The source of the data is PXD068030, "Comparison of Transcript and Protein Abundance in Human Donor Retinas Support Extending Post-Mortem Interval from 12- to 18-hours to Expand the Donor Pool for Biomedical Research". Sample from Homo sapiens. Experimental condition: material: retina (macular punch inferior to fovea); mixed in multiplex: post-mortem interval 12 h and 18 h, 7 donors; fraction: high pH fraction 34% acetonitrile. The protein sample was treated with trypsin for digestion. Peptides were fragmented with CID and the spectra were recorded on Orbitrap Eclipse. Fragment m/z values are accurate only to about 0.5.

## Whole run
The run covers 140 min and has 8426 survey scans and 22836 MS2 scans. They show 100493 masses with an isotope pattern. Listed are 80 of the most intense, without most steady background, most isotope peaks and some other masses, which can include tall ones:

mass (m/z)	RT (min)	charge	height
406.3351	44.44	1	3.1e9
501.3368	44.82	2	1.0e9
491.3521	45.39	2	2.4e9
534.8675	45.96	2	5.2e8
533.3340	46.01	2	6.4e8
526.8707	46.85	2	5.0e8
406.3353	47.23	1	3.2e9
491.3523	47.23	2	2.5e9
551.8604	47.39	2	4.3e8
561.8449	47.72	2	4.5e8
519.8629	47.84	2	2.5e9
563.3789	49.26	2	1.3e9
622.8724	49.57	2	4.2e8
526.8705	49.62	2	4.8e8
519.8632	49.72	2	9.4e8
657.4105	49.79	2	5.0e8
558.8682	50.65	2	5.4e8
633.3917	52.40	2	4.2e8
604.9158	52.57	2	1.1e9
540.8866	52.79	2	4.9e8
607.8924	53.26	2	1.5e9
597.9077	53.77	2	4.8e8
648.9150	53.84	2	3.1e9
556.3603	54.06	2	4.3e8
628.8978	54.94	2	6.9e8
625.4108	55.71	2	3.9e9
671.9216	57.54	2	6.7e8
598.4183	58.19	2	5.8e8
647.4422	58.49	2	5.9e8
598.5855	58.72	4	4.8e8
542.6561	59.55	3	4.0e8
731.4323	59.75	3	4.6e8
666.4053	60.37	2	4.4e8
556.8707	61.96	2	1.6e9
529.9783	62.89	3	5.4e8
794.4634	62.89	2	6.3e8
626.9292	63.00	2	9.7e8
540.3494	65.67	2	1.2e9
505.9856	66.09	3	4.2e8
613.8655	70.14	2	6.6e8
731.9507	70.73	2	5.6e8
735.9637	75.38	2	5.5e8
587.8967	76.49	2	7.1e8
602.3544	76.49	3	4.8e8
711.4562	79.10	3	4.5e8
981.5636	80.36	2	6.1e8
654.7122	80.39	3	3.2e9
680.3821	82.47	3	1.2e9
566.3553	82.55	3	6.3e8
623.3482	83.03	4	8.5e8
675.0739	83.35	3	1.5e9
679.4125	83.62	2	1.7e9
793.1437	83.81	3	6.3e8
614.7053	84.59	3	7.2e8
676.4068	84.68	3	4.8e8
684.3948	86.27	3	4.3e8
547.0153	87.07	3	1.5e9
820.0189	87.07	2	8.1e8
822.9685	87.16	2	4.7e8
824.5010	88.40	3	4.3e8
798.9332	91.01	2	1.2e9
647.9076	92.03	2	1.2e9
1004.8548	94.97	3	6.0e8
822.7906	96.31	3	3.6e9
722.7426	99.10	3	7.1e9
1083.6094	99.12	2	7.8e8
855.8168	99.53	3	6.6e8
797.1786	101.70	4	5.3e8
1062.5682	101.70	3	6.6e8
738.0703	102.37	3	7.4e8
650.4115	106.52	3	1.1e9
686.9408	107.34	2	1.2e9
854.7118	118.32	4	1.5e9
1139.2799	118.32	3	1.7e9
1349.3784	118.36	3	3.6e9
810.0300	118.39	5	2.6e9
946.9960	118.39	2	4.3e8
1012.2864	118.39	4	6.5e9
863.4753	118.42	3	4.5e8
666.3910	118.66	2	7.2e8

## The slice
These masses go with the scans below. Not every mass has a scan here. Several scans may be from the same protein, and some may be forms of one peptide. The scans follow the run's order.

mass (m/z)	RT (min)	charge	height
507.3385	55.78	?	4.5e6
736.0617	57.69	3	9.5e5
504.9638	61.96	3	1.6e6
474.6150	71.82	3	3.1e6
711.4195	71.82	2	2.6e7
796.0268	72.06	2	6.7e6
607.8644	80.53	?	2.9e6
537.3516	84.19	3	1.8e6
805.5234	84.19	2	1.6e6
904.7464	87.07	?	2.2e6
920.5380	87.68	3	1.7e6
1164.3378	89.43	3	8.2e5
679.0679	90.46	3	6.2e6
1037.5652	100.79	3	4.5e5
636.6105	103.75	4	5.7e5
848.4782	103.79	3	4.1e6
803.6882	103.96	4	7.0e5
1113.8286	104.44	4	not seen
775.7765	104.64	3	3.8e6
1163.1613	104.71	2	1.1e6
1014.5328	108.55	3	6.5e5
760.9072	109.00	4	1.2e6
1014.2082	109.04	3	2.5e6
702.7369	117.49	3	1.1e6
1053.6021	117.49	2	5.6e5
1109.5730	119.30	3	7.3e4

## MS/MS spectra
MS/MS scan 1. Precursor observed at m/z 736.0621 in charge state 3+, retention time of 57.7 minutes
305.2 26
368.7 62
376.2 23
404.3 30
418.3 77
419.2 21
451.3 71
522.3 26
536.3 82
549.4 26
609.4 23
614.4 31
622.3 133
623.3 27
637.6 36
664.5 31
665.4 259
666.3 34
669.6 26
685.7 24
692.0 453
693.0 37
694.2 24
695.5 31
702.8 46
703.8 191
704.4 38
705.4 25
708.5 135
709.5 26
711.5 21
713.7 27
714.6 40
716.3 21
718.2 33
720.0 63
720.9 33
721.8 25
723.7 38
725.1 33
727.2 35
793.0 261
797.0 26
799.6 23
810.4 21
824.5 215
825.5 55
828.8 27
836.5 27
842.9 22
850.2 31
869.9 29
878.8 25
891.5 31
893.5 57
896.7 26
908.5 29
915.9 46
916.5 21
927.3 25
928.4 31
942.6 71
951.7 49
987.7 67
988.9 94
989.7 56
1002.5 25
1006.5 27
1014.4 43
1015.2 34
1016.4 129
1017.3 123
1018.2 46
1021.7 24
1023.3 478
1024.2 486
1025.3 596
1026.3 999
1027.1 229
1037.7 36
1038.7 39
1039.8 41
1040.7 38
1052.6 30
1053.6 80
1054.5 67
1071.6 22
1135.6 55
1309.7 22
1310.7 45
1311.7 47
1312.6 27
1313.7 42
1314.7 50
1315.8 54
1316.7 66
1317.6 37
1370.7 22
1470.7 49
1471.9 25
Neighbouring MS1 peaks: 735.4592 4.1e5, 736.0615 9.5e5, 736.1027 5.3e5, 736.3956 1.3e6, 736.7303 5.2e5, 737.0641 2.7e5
What each peak is:
376.2: b1
536.3: y6^2+
622.3: b3
623.3: b3 isotope
793.0: y11^2+
836.5: b5
893.5: b6
908.5: y5
1006.5: b7
1016.4: b13^2+
1071.6: y6
1135.6: b8
1313.7: y8
1370.7: y9
1470.7: b11
Proposed sequence: [+304.2071]-AMDTLGIEYGDK[+304.2071]ER
Confidence: 0.99

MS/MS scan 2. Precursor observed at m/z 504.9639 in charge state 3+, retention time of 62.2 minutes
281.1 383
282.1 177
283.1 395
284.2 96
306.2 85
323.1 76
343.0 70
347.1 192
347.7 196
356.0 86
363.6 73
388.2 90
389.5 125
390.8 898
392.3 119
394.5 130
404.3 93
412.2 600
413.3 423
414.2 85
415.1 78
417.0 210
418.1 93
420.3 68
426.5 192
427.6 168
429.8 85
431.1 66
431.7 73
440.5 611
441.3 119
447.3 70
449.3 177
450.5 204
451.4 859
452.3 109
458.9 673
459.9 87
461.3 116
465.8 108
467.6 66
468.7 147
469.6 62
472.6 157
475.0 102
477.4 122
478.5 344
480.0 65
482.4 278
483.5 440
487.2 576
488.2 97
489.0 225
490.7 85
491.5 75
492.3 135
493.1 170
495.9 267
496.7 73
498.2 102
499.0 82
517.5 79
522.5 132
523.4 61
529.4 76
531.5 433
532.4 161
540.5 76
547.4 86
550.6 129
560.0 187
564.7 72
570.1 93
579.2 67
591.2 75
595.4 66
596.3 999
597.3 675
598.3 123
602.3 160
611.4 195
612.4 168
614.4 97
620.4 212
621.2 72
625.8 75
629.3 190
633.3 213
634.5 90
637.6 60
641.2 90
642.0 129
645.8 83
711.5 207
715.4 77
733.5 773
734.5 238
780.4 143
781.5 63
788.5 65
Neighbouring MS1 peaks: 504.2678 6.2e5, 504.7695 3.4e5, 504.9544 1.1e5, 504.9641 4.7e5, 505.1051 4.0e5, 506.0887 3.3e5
What each peak is: none
Proposed sequence: unknown

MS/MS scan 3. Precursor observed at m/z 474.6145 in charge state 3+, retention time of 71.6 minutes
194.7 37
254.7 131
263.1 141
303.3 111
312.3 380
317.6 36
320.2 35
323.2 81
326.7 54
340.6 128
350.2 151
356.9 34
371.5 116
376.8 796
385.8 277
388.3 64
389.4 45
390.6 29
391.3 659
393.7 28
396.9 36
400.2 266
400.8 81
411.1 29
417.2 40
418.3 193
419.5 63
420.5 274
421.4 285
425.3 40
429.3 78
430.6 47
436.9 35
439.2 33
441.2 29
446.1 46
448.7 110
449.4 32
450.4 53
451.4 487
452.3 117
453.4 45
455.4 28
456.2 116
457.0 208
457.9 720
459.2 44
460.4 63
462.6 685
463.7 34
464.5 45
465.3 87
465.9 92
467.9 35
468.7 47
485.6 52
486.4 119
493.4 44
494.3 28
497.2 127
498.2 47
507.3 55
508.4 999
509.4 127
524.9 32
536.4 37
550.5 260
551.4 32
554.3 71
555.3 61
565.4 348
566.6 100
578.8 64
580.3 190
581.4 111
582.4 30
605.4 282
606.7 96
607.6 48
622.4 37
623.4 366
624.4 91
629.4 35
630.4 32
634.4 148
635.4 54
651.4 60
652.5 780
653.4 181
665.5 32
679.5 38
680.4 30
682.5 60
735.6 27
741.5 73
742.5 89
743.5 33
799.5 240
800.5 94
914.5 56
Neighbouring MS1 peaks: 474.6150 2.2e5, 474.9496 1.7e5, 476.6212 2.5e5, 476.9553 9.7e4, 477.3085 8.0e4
What each peak is:
254.7: y2^2+
312.3: y3^2+
376.8: y4-H2O^2+
385.8: y4^2+
391.3: b4-H2O^2+
400.2: b4^2+
418.3: b1
429.3: y5^2+
451.4: y1
452.3: y1 isotope
457.9: b5^2+
486.4: b6^2+
508.4: y2
509.4: y2 isotope
565.4: b2
566.6: b2 isotope
605.4: y3-H2O
623.4: y3
624.4: y3 isotope
634.4: b3-H2O
635.4: b3-H2O isotope
652.5: b3
653.4: b3 isotope
799.5: b4
800.5: b4 isotope
914.5: b5
Proposed sequence: [+304.2071]-IFSFDGK[+304.2071]
Confidence: 0.99

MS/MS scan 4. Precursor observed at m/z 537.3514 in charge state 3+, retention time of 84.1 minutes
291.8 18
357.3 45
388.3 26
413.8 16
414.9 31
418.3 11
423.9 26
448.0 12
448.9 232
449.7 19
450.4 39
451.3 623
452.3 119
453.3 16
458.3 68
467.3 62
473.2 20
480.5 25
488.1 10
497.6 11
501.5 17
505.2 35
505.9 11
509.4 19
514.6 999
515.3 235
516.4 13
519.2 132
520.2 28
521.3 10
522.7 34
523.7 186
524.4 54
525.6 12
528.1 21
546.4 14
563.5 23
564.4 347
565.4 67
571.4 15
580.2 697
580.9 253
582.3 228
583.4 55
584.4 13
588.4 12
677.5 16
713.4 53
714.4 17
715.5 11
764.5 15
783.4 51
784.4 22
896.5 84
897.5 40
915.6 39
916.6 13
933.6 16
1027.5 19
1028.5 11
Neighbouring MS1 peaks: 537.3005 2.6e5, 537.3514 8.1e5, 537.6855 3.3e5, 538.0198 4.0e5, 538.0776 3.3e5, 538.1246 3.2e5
What each peak is:
414.9: b5-H2O^2+
423.9: b5^2+
451.3: y1
452.3: y1 isotope
458.3: b6-H2O^2+
467.3: b6^2+
514.6: b7-H2O^2+
523.7: b7^2+
564.4: y2
565.4: y2 isotope
580.2: b8^2+
915.6: b6-H2O
916.6: b6-H2O isotope
Proposed sequence: [+304.2071]-IVESLSLLK[+304.2071]
Confidence: 0.99

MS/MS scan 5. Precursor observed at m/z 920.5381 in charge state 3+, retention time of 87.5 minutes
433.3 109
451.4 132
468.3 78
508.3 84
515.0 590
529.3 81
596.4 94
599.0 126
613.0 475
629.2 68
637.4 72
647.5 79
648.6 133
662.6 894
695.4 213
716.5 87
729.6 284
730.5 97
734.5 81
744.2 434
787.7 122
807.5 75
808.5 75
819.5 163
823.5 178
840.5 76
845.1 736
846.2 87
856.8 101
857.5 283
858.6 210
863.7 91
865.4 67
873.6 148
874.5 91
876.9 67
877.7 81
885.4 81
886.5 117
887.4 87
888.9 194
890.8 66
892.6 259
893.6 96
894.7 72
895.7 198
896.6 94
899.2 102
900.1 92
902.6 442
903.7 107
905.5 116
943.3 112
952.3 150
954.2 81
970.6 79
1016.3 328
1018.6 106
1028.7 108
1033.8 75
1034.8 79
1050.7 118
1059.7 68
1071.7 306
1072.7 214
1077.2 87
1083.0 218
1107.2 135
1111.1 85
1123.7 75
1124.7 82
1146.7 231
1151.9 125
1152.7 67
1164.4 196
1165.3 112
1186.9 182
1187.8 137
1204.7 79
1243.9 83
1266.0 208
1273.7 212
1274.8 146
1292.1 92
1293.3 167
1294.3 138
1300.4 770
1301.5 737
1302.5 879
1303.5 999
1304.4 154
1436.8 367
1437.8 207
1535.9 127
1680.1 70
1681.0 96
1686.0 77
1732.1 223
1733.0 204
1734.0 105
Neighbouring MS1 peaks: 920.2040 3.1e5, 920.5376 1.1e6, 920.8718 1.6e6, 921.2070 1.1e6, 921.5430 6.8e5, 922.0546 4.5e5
What each peak is:
433.3: b1
515.0: b3^2+
529.3: y5
596.4: b2
613.0: b5^2+
637.4: y12^2+
662.6: b6^2+
729.6: y7
730.5: y7 isotope
744.2: b7^2+
787.7: b8^2+
840.5: y8-NH3
845.1: b9^2+
857.5: y8
886.5: b10-H2O^2+
895.7: b10^2+
943.3: b11-H2O^2+
952.3: b11^2+
970.6: y9
1016.3: b12^2+
1028.7: b3
1050.7: b13-H2O^2+
1059.7: b13^2+
1071.7: y10
1072.7: y10 isotope
1083.0: y17^2+
1107.2: b14-H2O^2+
1151.9: b15^2+
1164.4: y18^2+
1243.9: b17^2+
1273.7: y12
1274.8: y12 isotope
1293.3: b18^2+
1436.8: y13
1437.8: y13 isotope
1535.9: y14
1732.1: y16
1733.0: y16 isotope
Proposed sequence: [+304.2071]-QYK[+304.2071]PVVYSN[+0.9840]TIQSLAAIVR
Confidence: 0.98

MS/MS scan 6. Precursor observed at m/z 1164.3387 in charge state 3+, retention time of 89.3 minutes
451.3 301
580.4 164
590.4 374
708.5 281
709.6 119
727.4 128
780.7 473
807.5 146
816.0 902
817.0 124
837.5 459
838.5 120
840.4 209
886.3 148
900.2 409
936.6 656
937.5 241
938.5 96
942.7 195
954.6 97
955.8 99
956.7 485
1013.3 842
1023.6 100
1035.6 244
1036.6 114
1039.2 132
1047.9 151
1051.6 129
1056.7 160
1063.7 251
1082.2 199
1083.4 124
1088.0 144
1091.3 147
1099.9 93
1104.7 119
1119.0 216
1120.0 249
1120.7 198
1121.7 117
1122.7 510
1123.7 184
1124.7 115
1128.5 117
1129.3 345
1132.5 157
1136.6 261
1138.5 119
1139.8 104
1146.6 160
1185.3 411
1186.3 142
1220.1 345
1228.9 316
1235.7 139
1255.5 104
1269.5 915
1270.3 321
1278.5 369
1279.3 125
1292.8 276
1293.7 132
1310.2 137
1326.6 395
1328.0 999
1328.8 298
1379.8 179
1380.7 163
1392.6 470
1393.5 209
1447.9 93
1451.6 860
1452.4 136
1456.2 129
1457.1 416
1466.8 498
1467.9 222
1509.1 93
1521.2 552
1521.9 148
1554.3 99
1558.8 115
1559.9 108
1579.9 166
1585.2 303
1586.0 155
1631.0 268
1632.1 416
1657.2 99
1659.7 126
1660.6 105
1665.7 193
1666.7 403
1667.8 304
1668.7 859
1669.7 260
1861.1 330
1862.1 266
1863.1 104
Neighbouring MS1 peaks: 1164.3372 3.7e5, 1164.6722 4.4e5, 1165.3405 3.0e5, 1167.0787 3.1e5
What each peak is: none
Proposed sequence: unassigned

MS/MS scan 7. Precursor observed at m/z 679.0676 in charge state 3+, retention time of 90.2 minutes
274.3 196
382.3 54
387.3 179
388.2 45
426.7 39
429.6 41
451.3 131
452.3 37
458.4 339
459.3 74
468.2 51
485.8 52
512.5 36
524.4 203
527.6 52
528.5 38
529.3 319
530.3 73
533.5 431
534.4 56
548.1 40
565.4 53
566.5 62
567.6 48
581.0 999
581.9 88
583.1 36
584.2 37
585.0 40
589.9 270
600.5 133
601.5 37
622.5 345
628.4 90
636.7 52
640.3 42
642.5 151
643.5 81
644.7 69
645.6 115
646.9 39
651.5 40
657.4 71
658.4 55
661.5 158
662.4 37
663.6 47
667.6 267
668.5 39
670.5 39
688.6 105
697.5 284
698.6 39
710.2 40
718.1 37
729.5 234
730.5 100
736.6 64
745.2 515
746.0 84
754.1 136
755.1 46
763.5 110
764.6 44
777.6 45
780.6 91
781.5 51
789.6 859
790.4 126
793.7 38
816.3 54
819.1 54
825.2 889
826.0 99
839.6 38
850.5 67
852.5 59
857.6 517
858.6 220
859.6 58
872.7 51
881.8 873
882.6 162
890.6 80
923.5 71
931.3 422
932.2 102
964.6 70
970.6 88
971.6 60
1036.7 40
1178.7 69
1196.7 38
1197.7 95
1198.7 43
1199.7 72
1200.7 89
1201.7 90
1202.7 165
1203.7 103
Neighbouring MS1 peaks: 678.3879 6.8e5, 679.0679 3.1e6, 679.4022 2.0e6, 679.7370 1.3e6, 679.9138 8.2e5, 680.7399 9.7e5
Against scan 5, the neutral mass is about 724.41 Da lighter. Shared peaks include that scan's y5, y7, y8 and y9. Moved by the same mass, divided by the ion's charge: scan 5's b10^2+ to 533.5 (b7^2+ here), b11^2+ to 589.9 (b8^2+ here), b13^2+ to 697.5 (b10^2+ here), b15^2+ to 789.6 (b12^2+ here), b17^2+ to 881.8 (b14^2+ here).
What each peak is:
274.3: y2
387.3: y3
388.2: y3 isotope
458.4: y4
459.3: y4 isotope
485.8: y9^2+
529.3: y5
530.3: y5 isotope
533.5: b7^2+
581.0: b8-H2O^2+
589.9: b8^2+
600.5: b3
601.5: b3 isotope
642.5: y6
643.5: y6 isotope
688.6: b10-H2O^2+
697.5: b10^2+
729.5: y7
730.5: y7 isotope
745.2: b11-H2O^2+
754.1: b11^2+
763.5: b4
764.6: b4 isotope
780.6: b12-H2O^2+
789.6: b12^2+
825.2: b13^2+
839.6: y8-H2O
850.5: b5
857.6: y8
858.6: y8 isotope
881.8: b14^2+
931.3: b15^2+
964.6: b6
970.6: y9
971.6: y9 isotope
1178.7: b8
Proposed sequence: [+304.2071]-PVVYSNTIQSLAAIVR
Confidence: 0.99

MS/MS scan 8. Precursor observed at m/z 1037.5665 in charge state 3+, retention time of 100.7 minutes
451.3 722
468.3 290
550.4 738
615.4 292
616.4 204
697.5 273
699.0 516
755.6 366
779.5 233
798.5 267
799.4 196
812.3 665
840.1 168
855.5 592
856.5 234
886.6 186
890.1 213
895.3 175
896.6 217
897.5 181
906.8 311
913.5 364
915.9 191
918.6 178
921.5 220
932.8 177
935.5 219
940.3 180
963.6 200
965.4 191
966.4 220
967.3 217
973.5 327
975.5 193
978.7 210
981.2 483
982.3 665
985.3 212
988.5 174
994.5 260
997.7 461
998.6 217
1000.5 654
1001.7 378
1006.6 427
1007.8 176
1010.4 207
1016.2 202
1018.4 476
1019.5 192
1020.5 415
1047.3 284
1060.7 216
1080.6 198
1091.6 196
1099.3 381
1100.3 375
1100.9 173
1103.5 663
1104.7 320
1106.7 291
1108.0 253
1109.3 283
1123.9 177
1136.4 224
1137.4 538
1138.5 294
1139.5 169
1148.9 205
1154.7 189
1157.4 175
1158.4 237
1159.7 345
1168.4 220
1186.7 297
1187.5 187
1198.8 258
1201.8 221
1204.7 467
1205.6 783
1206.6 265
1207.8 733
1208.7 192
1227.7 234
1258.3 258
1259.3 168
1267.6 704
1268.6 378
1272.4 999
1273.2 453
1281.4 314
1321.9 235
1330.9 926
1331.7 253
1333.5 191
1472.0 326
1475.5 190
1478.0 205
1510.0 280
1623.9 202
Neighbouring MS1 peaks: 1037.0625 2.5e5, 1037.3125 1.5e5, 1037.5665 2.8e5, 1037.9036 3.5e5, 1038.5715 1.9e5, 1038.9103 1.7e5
What each peak is:
451.3: y1
468.3: b1
550.4: y2
615.4: b2
697.5: y3
755.6: b11^2+
798.5: y4
812.3: b12^2+
855.5: b13^2+
886.6: b5
890.1: b14-H2O^2+
896.6: y5-NH3
913.5: y5
973.5: b6
997.7: b16-H2O^2+
1000.5: y6
1006.6: b16^2+
1047.3: b17-H2O^2+
1099.3: y7 or b18^2+
1157.4: b19^2+
1186.7: y8
1187.5: y8 isotope
1198.8: b20-H2O^2+
1207.8: b20^2+
1272.4: b21-H2O^2+
1281.4: b21^2+
1330.9: b22^2+
1510.0: b11
Proposed sequence: [+304.2071]-YFPSSSPVNILLSSQSVSDTFVK[+304.2071]
Confidence: 0.99

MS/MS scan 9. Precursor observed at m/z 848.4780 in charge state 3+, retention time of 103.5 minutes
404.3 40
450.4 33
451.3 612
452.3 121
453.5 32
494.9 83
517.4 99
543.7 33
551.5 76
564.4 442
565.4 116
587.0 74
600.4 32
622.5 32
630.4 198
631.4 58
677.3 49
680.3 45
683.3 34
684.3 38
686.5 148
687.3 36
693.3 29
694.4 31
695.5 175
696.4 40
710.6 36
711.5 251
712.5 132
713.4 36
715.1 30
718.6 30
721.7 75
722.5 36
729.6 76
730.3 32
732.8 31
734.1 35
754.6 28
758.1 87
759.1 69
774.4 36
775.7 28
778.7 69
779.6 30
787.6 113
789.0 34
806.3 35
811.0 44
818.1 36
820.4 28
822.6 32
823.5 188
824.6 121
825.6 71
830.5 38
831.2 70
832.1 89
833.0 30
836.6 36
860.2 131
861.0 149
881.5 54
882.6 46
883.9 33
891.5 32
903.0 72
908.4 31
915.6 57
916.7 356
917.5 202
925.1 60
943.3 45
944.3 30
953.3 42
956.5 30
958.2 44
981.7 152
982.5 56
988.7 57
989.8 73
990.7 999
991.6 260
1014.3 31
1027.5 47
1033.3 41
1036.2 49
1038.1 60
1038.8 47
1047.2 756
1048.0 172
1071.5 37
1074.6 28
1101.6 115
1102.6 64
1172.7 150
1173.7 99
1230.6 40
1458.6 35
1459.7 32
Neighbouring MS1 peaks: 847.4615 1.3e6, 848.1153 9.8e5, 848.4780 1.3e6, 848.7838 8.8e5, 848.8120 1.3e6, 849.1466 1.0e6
What each peak is:
404.3: b1
451.3: y1
452.3: y1 isotope
494.9: b6^2+
517.4: b2
564.4: y2
565.4: y2 isotope
630.4: b3
631.4: b3 isotope
686.5: y10^2+
695.5: y3
696.4: y3 isotope
787.6: b13^2+
823.5: y4
824.6: y4 isotope
861.0: b14^2+
981.7: b16-H2O^2+
988.7: b6
990.7: b16^2+
1027.5: y6
1047.2: b17^2+
1101.6: b7
1102.6: b7 isotope
1172.7: b8
1173.7: b8 isotope
Proposed sequence: [+304.2071]-VILPNFLAN[+0.9840]GGDGFQMIK[+304.2071]
Confidence: 0.95

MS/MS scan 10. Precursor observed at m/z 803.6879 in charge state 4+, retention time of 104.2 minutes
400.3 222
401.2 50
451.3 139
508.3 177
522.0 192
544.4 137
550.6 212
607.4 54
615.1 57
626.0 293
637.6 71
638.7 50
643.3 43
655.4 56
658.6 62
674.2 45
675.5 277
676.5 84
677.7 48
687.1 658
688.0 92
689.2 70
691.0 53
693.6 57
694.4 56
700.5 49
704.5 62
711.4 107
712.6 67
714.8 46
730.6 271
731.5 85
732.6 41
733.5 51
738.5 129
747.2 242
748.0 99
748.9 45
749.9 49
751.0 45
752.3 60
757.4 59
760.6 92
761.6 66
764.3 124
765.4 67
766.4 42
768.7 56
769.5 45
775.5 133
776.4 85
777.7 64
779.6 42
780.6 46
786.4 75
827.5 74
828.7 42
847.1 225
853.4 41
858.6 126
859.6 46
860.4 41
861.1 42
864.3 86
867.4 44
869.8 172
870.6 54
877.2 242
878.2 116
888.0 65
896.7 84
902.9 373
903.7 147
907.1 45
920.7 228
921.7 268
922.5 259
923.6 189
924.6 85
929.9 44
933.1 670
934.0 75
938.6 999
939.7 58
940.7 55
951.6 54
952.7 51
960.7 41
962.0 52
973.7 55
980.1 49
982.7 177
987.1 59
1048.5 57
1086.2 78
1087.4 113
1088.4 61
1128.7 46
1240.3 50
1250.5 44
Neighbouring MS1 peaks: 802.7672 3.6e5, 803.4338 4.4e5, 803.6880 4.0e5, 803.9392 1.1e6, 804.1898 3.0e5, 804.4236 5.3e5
What each peak is:
400.3: y4
401.2: y4 isotope
522.0: y7^2+
550.6: y8^2+
687.1: y11^2+
730.6: y12^2+
764.3: y19^3+
775.5: b4
776.4: b4 isotope
877.2: b12^2+
920.7: b13^2+
Proposed sequence: [+304.2071]-DELLFPSWEALFSGSEGPLK[+304.2071]PGAR
Confidence: 0.99

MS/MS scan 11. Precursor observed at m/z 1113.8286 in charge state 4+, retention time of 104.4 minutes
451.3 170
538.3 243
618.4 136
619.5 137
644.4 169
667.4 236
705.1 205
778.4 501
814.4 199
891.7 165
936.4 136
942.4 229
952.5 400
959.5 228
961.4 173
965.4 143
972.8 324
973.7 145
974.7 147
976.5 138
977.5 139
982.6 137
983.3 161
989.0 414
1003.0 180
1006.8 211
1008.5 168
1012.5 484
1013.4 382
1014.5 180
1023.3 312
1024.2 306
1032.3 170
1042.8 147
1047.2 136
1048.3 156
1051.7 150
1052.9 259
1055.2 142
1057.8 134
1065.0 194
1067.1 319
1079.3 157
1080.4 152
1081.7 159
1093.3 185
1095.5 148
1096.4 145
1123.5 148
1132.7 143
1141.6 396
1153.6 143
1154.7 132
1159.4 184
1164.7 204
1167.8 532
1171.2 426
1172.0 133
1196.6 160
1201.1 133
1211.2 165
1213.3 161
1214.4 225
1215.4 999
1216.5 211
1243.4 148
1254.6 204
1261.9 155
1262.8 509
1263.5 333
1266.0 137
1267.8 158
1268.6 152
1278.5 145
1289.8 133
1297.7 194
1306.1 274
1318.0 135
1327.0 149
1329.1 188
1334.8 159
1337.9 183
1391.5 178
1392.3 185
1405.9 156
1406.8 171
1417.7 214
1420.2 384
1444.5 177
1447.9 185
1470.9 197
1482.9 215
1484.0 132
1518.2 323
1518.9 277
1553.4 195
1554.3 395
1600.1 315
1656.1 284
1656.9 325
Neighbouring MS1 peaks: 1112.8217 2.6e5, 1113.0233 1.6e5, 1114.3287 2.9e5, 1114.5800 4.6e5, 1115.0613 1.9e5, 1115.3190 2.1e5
What each peak is:
451.3: y1
538.3: y2
667.4: y3
705.1: b7^2+
778.4: b8^2+
814.4: y4
891.7: b10^2+
942.4: y5
1141.6: y7
1254.6: y8 or y20^2+
1289.8: b17^2+
1417.7: y9
1482.9: b21^2+
1518.2: b22^2+
1600.1: b23^2+
Proposed sequence: [+304.2071]-K[+304.2071]SPLTIC[+57.0215]FPEYTGPNTYEDAAAYIQAQFESK[+304.2071]
Confidence: 0.99

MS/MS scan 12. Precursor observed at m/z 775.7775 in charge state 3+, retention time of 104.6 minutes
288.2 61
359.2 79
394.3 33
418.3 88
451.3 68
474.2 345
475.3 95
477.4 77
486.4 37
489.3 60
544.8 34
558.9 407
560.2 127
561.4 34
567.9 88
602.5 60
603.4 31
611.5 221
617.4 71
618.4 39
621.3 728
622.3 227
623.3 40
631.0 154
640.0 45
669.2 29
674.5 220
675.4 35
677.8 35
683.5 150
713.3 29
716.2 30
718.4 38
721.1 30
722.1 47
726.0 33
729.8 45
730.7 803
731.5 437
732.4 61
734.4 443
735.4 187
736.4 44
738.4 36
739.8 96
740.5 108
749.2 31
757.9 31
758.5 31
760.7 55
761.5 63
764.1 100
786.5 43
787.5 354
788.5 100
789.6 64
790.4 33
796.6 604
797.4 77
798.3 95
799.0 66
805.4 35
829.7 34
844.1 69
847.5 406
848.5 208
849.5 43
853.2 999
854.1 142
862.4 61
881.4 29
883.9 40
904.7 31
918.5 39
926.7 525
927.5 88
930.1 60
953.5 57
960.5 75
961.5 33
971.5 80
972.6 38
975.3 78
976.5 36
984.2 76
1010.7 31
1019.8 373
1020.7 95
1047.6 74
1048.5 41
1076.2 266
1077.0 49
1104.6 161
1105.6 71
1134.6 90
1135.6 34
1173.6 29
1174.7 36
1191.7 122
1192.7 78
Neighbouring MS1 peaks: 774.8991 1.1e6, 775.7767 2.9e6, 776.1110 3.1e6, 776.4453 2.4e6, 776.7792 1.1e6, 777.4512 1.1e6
What each peak is:
288.2: y2
359.2: y3
418.3: b1
474.2: y4
475.3: y4 isotope
489.3: b2
560.2: b3
561.4: b3 isotope
567.9: b9^2+
611.5: b10^2+
617.4: b4
621.3: y5
622.3: y5 isotope
631.0: b11-H2O^2+
674.5: b12-H2O^2+
683.5: b12^2+
734.4: y6
735.4: y6 isotope
739.8: b13^2+
787.5: b6
788.5: b6 isotope
796.6: b14^2+
798.3: y15^2+
847.5: y7
848.5: y7 isotope
853.2: b15^2+
926.7: b16^2+
960.5: y8
961.5: y8 isotope
971.5: b8
972.6: b8 isotope
1019.8: b18^2+
1047.6: y9
1048.5: y9 isotope
1076.2: b19^2+
1104.6: y10
1105.6: y10 isotope
1134.6: b9
1135.6: b9 isotope
1191.7: y11
1192.7: y11 isotope
Proposed sequence: [+304.2071]-IAAGLGPSYSGSLLLFDALR
Confidence: 0.99

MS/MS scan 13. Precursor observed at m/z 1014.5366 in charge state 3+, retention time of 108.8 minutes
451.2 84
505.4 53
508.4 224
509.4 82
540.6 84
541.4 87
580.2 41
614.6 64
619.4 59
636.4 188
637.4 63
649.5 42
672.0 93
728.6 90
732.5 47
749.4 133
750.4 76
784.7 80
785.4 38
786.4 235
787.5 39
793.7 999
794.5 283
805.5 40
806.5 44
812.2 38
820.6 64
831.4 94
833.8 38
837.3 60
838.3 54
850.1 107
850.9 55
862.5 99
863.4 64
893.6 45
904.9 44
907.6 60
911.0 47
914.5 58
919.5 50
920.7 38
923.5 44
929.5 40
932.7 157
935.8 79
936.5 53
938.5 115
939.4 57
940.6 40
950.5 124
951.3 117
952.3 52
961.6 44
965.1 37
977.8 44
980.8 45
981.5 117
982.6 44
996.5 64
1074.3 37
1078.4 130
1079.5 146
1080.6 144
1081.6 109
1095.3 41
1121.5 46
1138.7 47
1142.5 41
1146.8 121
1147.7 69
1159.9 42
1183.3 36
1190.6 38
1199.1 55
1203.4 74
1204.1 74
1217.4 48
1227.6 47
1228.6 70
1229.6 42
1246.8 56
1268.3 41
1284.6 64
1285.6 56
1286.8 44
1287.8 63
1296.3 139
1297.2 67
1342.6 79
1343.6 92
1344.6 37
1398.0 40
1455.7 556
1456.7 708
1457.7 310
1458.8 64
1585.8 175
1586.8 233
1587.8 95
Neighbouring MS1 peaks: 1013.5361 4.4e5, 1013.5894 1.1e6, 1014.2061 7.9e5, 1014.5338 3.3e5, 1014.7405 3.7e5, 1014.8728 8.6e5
What each peak is:
451.2: y1
508.4: y2
509.4: y2 isotope
541.4: b7^2+
636.4: y3
637.4: y3 isotope
732.5: y4-NH3
749.4: y4
750.4: y4 isotope
793.7: y12^2+
806.5: b4
850.1: y13^2+
862.5: y5
907.6: y14^2+
919.5: y6
1121.5: y8
1228.6: b8
1229.6: b8 isotope
1284.6: y9
1285.6: y9 isotope
1296.3: b21^2+
1343.6: b9
1344.6: b9 isotope
1456.7: b10
1457.7: b10 isotope
1585.8: y12
Proposed sequence: [+304.2071]-VLC[+57.0215]Q[+0.9840]GFAFDIPGFYDSGLLQGK[+304.2071]
Confidence: 0.85
Also possible: other, probability 0.15

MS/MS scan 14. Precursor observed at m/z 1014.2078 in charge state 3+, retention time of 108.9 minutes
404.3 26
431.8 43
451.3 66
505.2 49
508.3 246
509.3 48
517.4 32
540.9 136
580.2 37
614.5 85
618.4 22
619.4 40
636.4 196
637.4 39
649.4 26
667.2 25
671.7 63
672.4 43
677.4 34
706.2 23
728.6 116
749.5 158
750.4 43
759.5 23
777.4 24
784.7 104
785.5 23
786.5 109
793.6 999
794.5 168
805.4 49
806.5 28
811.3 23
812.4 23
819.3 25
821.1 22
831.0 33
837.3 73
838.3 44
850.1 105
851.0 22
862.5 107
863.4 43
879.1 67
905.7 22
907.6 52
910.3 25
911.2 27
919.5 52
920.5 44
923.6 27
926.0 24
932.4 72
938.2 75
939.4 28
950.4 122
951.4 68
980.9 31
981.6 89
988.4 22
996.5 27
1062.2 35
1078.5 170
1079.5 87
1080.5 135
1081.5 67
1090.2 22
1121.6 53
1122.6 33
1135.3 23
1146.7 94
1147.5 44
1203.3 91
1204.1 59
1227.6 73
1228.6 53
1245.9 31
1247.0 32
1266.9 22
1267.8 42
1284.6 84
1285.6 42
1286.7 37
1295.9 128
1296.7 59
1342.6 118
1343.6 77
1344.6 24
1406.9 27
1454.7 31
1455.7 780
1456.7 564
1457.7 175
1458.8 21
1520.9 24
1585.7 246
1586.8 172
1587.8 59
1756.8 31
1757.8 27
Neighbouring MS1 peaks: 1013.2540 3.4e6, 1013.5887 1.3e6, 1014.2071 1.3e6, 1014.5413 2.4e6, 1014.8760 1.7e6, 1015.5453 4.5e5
Against scan 13, the neutral mass is about 0.99 Da lighter. Recurring here: that scan's y4, y5, y6, y8, y9, y12, y12^2+ and y13^2+.
What each peak is:
404.3: b1
451.3: y1
508.3: y2
509.3: y2 isotope
517.4: b2
540.9: b7^2+
614.5: b8^2+
618.4: y3-H2O
619.4: y3-NH3
636.4: y3
637.4: y3 isotope
649.4: a3
677.4: b3
728.6: b10^2+
749.5: y4
750.4: y4 isotope
793.6: y12^2+
850.1: y13^2+
862.5: y5
863.4: y5 isotope
919.5: y6
1080.5: b7
1081.5: b7 isotope
1121.6: y8
1122.6: y8 isotope
1146.7: b18^2+
1203.3: b19^2+
1227.6: b8
1228.6: b8 isotope
1284.6: y9
1285.6: y9 isotope
1295.9: b21^2+
1342.6: b9
1343.6: b9 isotope
1455.7: b10
1456.7: b10 isotope
1585.7: y12
1586.8: y12 isotope
1756.8: b13
1757.8: b13 isotope
Proposed sequence: [+304.2071]-VLC[+57.0215]QGFAFDIPGFYDSGLLQGK[+304.2071]
Confidence: 0.99

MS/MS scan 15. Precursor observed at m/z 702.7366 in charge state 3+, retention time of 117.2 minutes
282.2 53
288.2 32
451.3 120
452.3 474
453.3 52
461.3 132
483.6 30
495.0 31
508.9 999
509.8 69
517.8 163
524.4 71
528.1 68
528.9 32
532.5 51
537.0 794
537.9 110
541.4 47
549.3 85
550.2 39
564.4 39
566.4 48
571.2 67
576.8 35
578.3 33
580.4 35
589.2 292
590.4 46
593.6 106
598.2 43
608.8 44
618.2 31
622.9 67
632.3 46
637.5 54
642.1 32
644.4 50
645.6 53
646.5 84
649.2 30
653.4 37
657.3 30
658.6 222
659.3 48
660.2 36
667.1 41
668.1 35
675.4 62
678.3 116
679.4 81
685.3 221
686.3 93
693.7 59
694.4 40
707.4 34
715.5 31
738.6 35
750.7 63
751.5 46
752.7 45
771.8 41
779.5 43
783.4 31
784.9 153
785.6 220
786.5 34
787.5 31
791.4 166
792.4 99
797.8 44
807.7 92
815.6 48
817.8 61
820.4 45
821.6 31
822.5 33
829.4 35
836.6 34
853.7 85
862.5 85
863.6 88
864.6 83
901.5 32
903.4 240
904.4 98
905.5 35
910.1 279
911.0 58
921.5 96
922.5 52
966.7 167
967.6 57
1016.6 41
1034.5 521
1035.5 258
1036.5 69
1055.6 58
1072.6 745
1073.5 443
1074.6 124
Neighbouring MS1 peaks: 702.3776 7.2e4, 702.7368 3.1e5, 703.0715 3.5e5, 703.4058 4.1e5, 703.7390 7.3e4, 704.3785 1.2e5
What each peak is:
288.2: y2
537.0: y9^2+
549.3: y4
578.3: b2
593.6: y10^2+
658.6: b9^2+
678.3: y5
707.4: b3
791.4: y6
792.4: y6 isotope
820.4: b4
821.6: b4 isotope
862.5: y7
903.4: b5-H2O
904.4: b5-H2O isotope
910.1: b13^2+
921.5: b5
922.5: b5 isotope
966.7: b14^2+
1034.5: b6
1035.5: b6 isotope
1072.6: y9
1073.5: y9 isotope
Proposed sequence: [+304.2071]-LC[+57.0215]ELTIPLAIENFLR
Confidence: 0.99

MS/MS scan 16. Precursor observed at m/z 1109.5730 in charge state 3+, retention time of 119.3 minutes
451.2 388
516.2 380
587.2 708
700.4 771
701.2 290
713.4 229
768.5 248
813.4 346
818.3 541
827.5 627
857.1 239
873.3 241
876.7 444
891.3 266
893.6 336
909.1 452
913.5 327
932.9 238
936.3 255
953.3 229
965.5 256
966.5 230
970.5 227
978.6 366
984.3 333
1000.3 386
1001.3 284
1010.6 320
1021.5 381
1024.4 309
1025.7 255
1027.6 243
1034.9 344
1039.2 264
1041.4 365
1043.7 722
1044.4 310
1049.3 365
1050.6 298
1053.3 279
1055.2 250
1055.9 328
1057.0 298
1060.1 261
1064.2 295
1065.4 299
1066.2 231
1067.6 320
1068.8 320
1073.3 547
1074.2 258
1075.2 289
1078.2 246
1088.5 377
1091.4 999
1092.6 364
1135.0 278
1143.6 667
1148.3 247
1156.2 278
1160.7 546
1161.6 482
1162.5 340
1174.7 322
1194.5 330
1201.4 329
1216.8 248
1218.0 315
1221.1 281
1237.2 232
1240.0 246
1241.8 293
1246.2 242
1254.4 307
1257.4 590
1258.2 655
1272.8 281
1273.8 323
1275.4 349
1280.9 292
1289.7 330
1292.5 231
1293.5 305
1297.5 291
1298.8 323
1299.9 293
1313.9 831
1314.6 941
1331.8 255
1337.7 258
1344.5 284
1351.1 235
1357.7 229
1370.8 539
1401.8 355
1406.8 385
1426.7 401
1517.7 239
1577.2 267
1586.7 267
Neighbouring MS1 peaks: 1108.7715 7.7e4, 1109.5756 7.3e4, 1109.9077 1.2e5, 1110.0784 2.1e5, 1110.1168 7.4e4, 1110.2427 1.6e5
What each peak is:
516.2: y4
587.2: y5
700.4: y6
701.2: y6 isotope
813.4: y7
1043.7: b16^2+
1143.6: b18^2+
1201.4: b19^2+
1241.8: y11
1257.4: b20^2+
1314.6: b21^2+
1370.8: b22^2+
1426.7: b10
Proposed sequence: [+304.2071]-MTC[+57.0215]ATDTNNIQVVFDAVTDIIIANNLR
Confidence: 0.90

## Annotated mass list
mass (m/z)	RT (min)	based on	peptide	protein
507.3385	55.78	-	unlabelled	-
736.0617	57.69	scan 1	[+304.2071]-AMDTLGIEYGDK[+304.2071]ER	GNAO1
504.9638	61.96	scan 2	unlabelled	-
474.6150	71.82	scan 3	[+304.2071]-IFSFDGK[+304.2071]	COL18A1
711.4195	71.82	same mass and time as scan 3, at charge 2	[+304.2071]-IFSFDGK[+304.2071]	COL18A1
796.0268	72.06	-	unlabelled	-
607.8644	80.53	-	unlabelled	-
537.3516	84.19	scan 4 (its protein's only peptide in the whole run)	[+304.2071]-IVESLSLLK[+304.2071]	OPA1 (rests on one peptide)
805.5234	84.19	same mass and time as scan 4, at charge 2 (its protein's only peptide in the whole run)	[+304.2071]-IVESLSLLK[+304.2071]	OPA1 (rests on one peptide)
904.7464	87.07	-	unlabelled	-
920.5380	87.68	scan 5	[+304.2071]-QYK[+304.2071]PVVYSN[+0.9840]TIQSLAAIVR	GNAO1
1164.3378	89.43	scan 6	unlabelled	-
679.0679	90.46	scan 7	[+304.2071]-PVVYSNTIQSLAAIVR	GNAO1
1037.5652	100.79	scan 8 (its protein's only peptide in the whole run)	[+304.2071]-YFPSSSPVNILLSSQSVSDTFVK[+304.2071]	SETX (rests on one peptide)
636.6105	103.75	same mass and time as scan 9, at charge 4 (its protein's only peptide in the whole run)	[+304.2071]-VILPNFLAN[+0.9840]GGDGFQMIK[+304.2071]	NT5E (rests on one peptide)
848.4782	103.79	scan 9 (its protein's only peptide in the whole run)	[+304.2071]-VILPNFLAN[+0.9840]GGDGFQMIK[+304.2071]	NT5E (rests on one peptide)
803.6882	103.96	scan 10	[+304.2071]-DELLFPSWEALFSGSEGPLK[+304.2071]PGAR	COL18A1
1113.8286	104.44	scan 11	[+304.2071]-K[+304.2071]SPLTIC[+57.0215]FPEYTGPNTYEDAAAYIQAQFESK[+304.2071]	GNAO1
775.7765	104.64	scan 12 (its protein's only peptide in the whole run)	[+304.2071]-IAAGLGPSYSGSLLLFDALR	MOCS3 (rests on one peptide)
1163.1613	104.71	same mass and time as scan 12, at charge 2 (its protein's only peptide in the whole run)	[+304.2071]-IAAGLGPSYSGSLLLFDALR	MOCS3 (rests on one peptide)
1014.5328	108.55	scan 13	[+304.2071]-VLC[+57.0215]Q[+0.9840]GFAFDIPGFYDSGLLQGK[+304.2071]	NQO2
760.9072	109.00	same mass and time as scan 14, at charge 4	[+304.2071]-VLC[+57.0215]QGFAFDIPGFYDSGLLQGK[+304.2071]	NQO2
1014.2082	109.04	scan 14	[+304.2071]-VLC[+57.0215]QGFAFDIPGFYDSGLLQGK[+304.2071]	NQO2
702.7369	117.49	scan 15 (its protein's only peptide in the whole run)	[+304.2071]-LC[+57.0215]ELTIPLAIENFLR	GSTCD (rests on one peptide)
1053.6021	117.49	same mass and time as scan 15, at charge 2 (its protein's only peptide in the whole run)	[+304.2071]-LC[+57.0215]ELTIPLAIENFLR	GSTCD (rests on one peptide)
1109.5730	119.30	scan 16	[+304.2071]-MTC[+57.0215]ATDTNNIQVVFDAVTDIIIANNLR	GNAO1

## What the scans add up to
- Scans 1, 5, 7, 11 and 16: 5 peptides of Guanine nucleotide-binding protein G(o) subunit alpha (GNAO1, P09471). These scans cover residues 68-100, 281-311 and 323-349 of its 354 residues.
- Scans 3 and 10: 2 peptides of Collagen alpha-1(XVIII) chain (COL18A1, P39060). These scans cover residues 1647-1677 of its 1754 residues.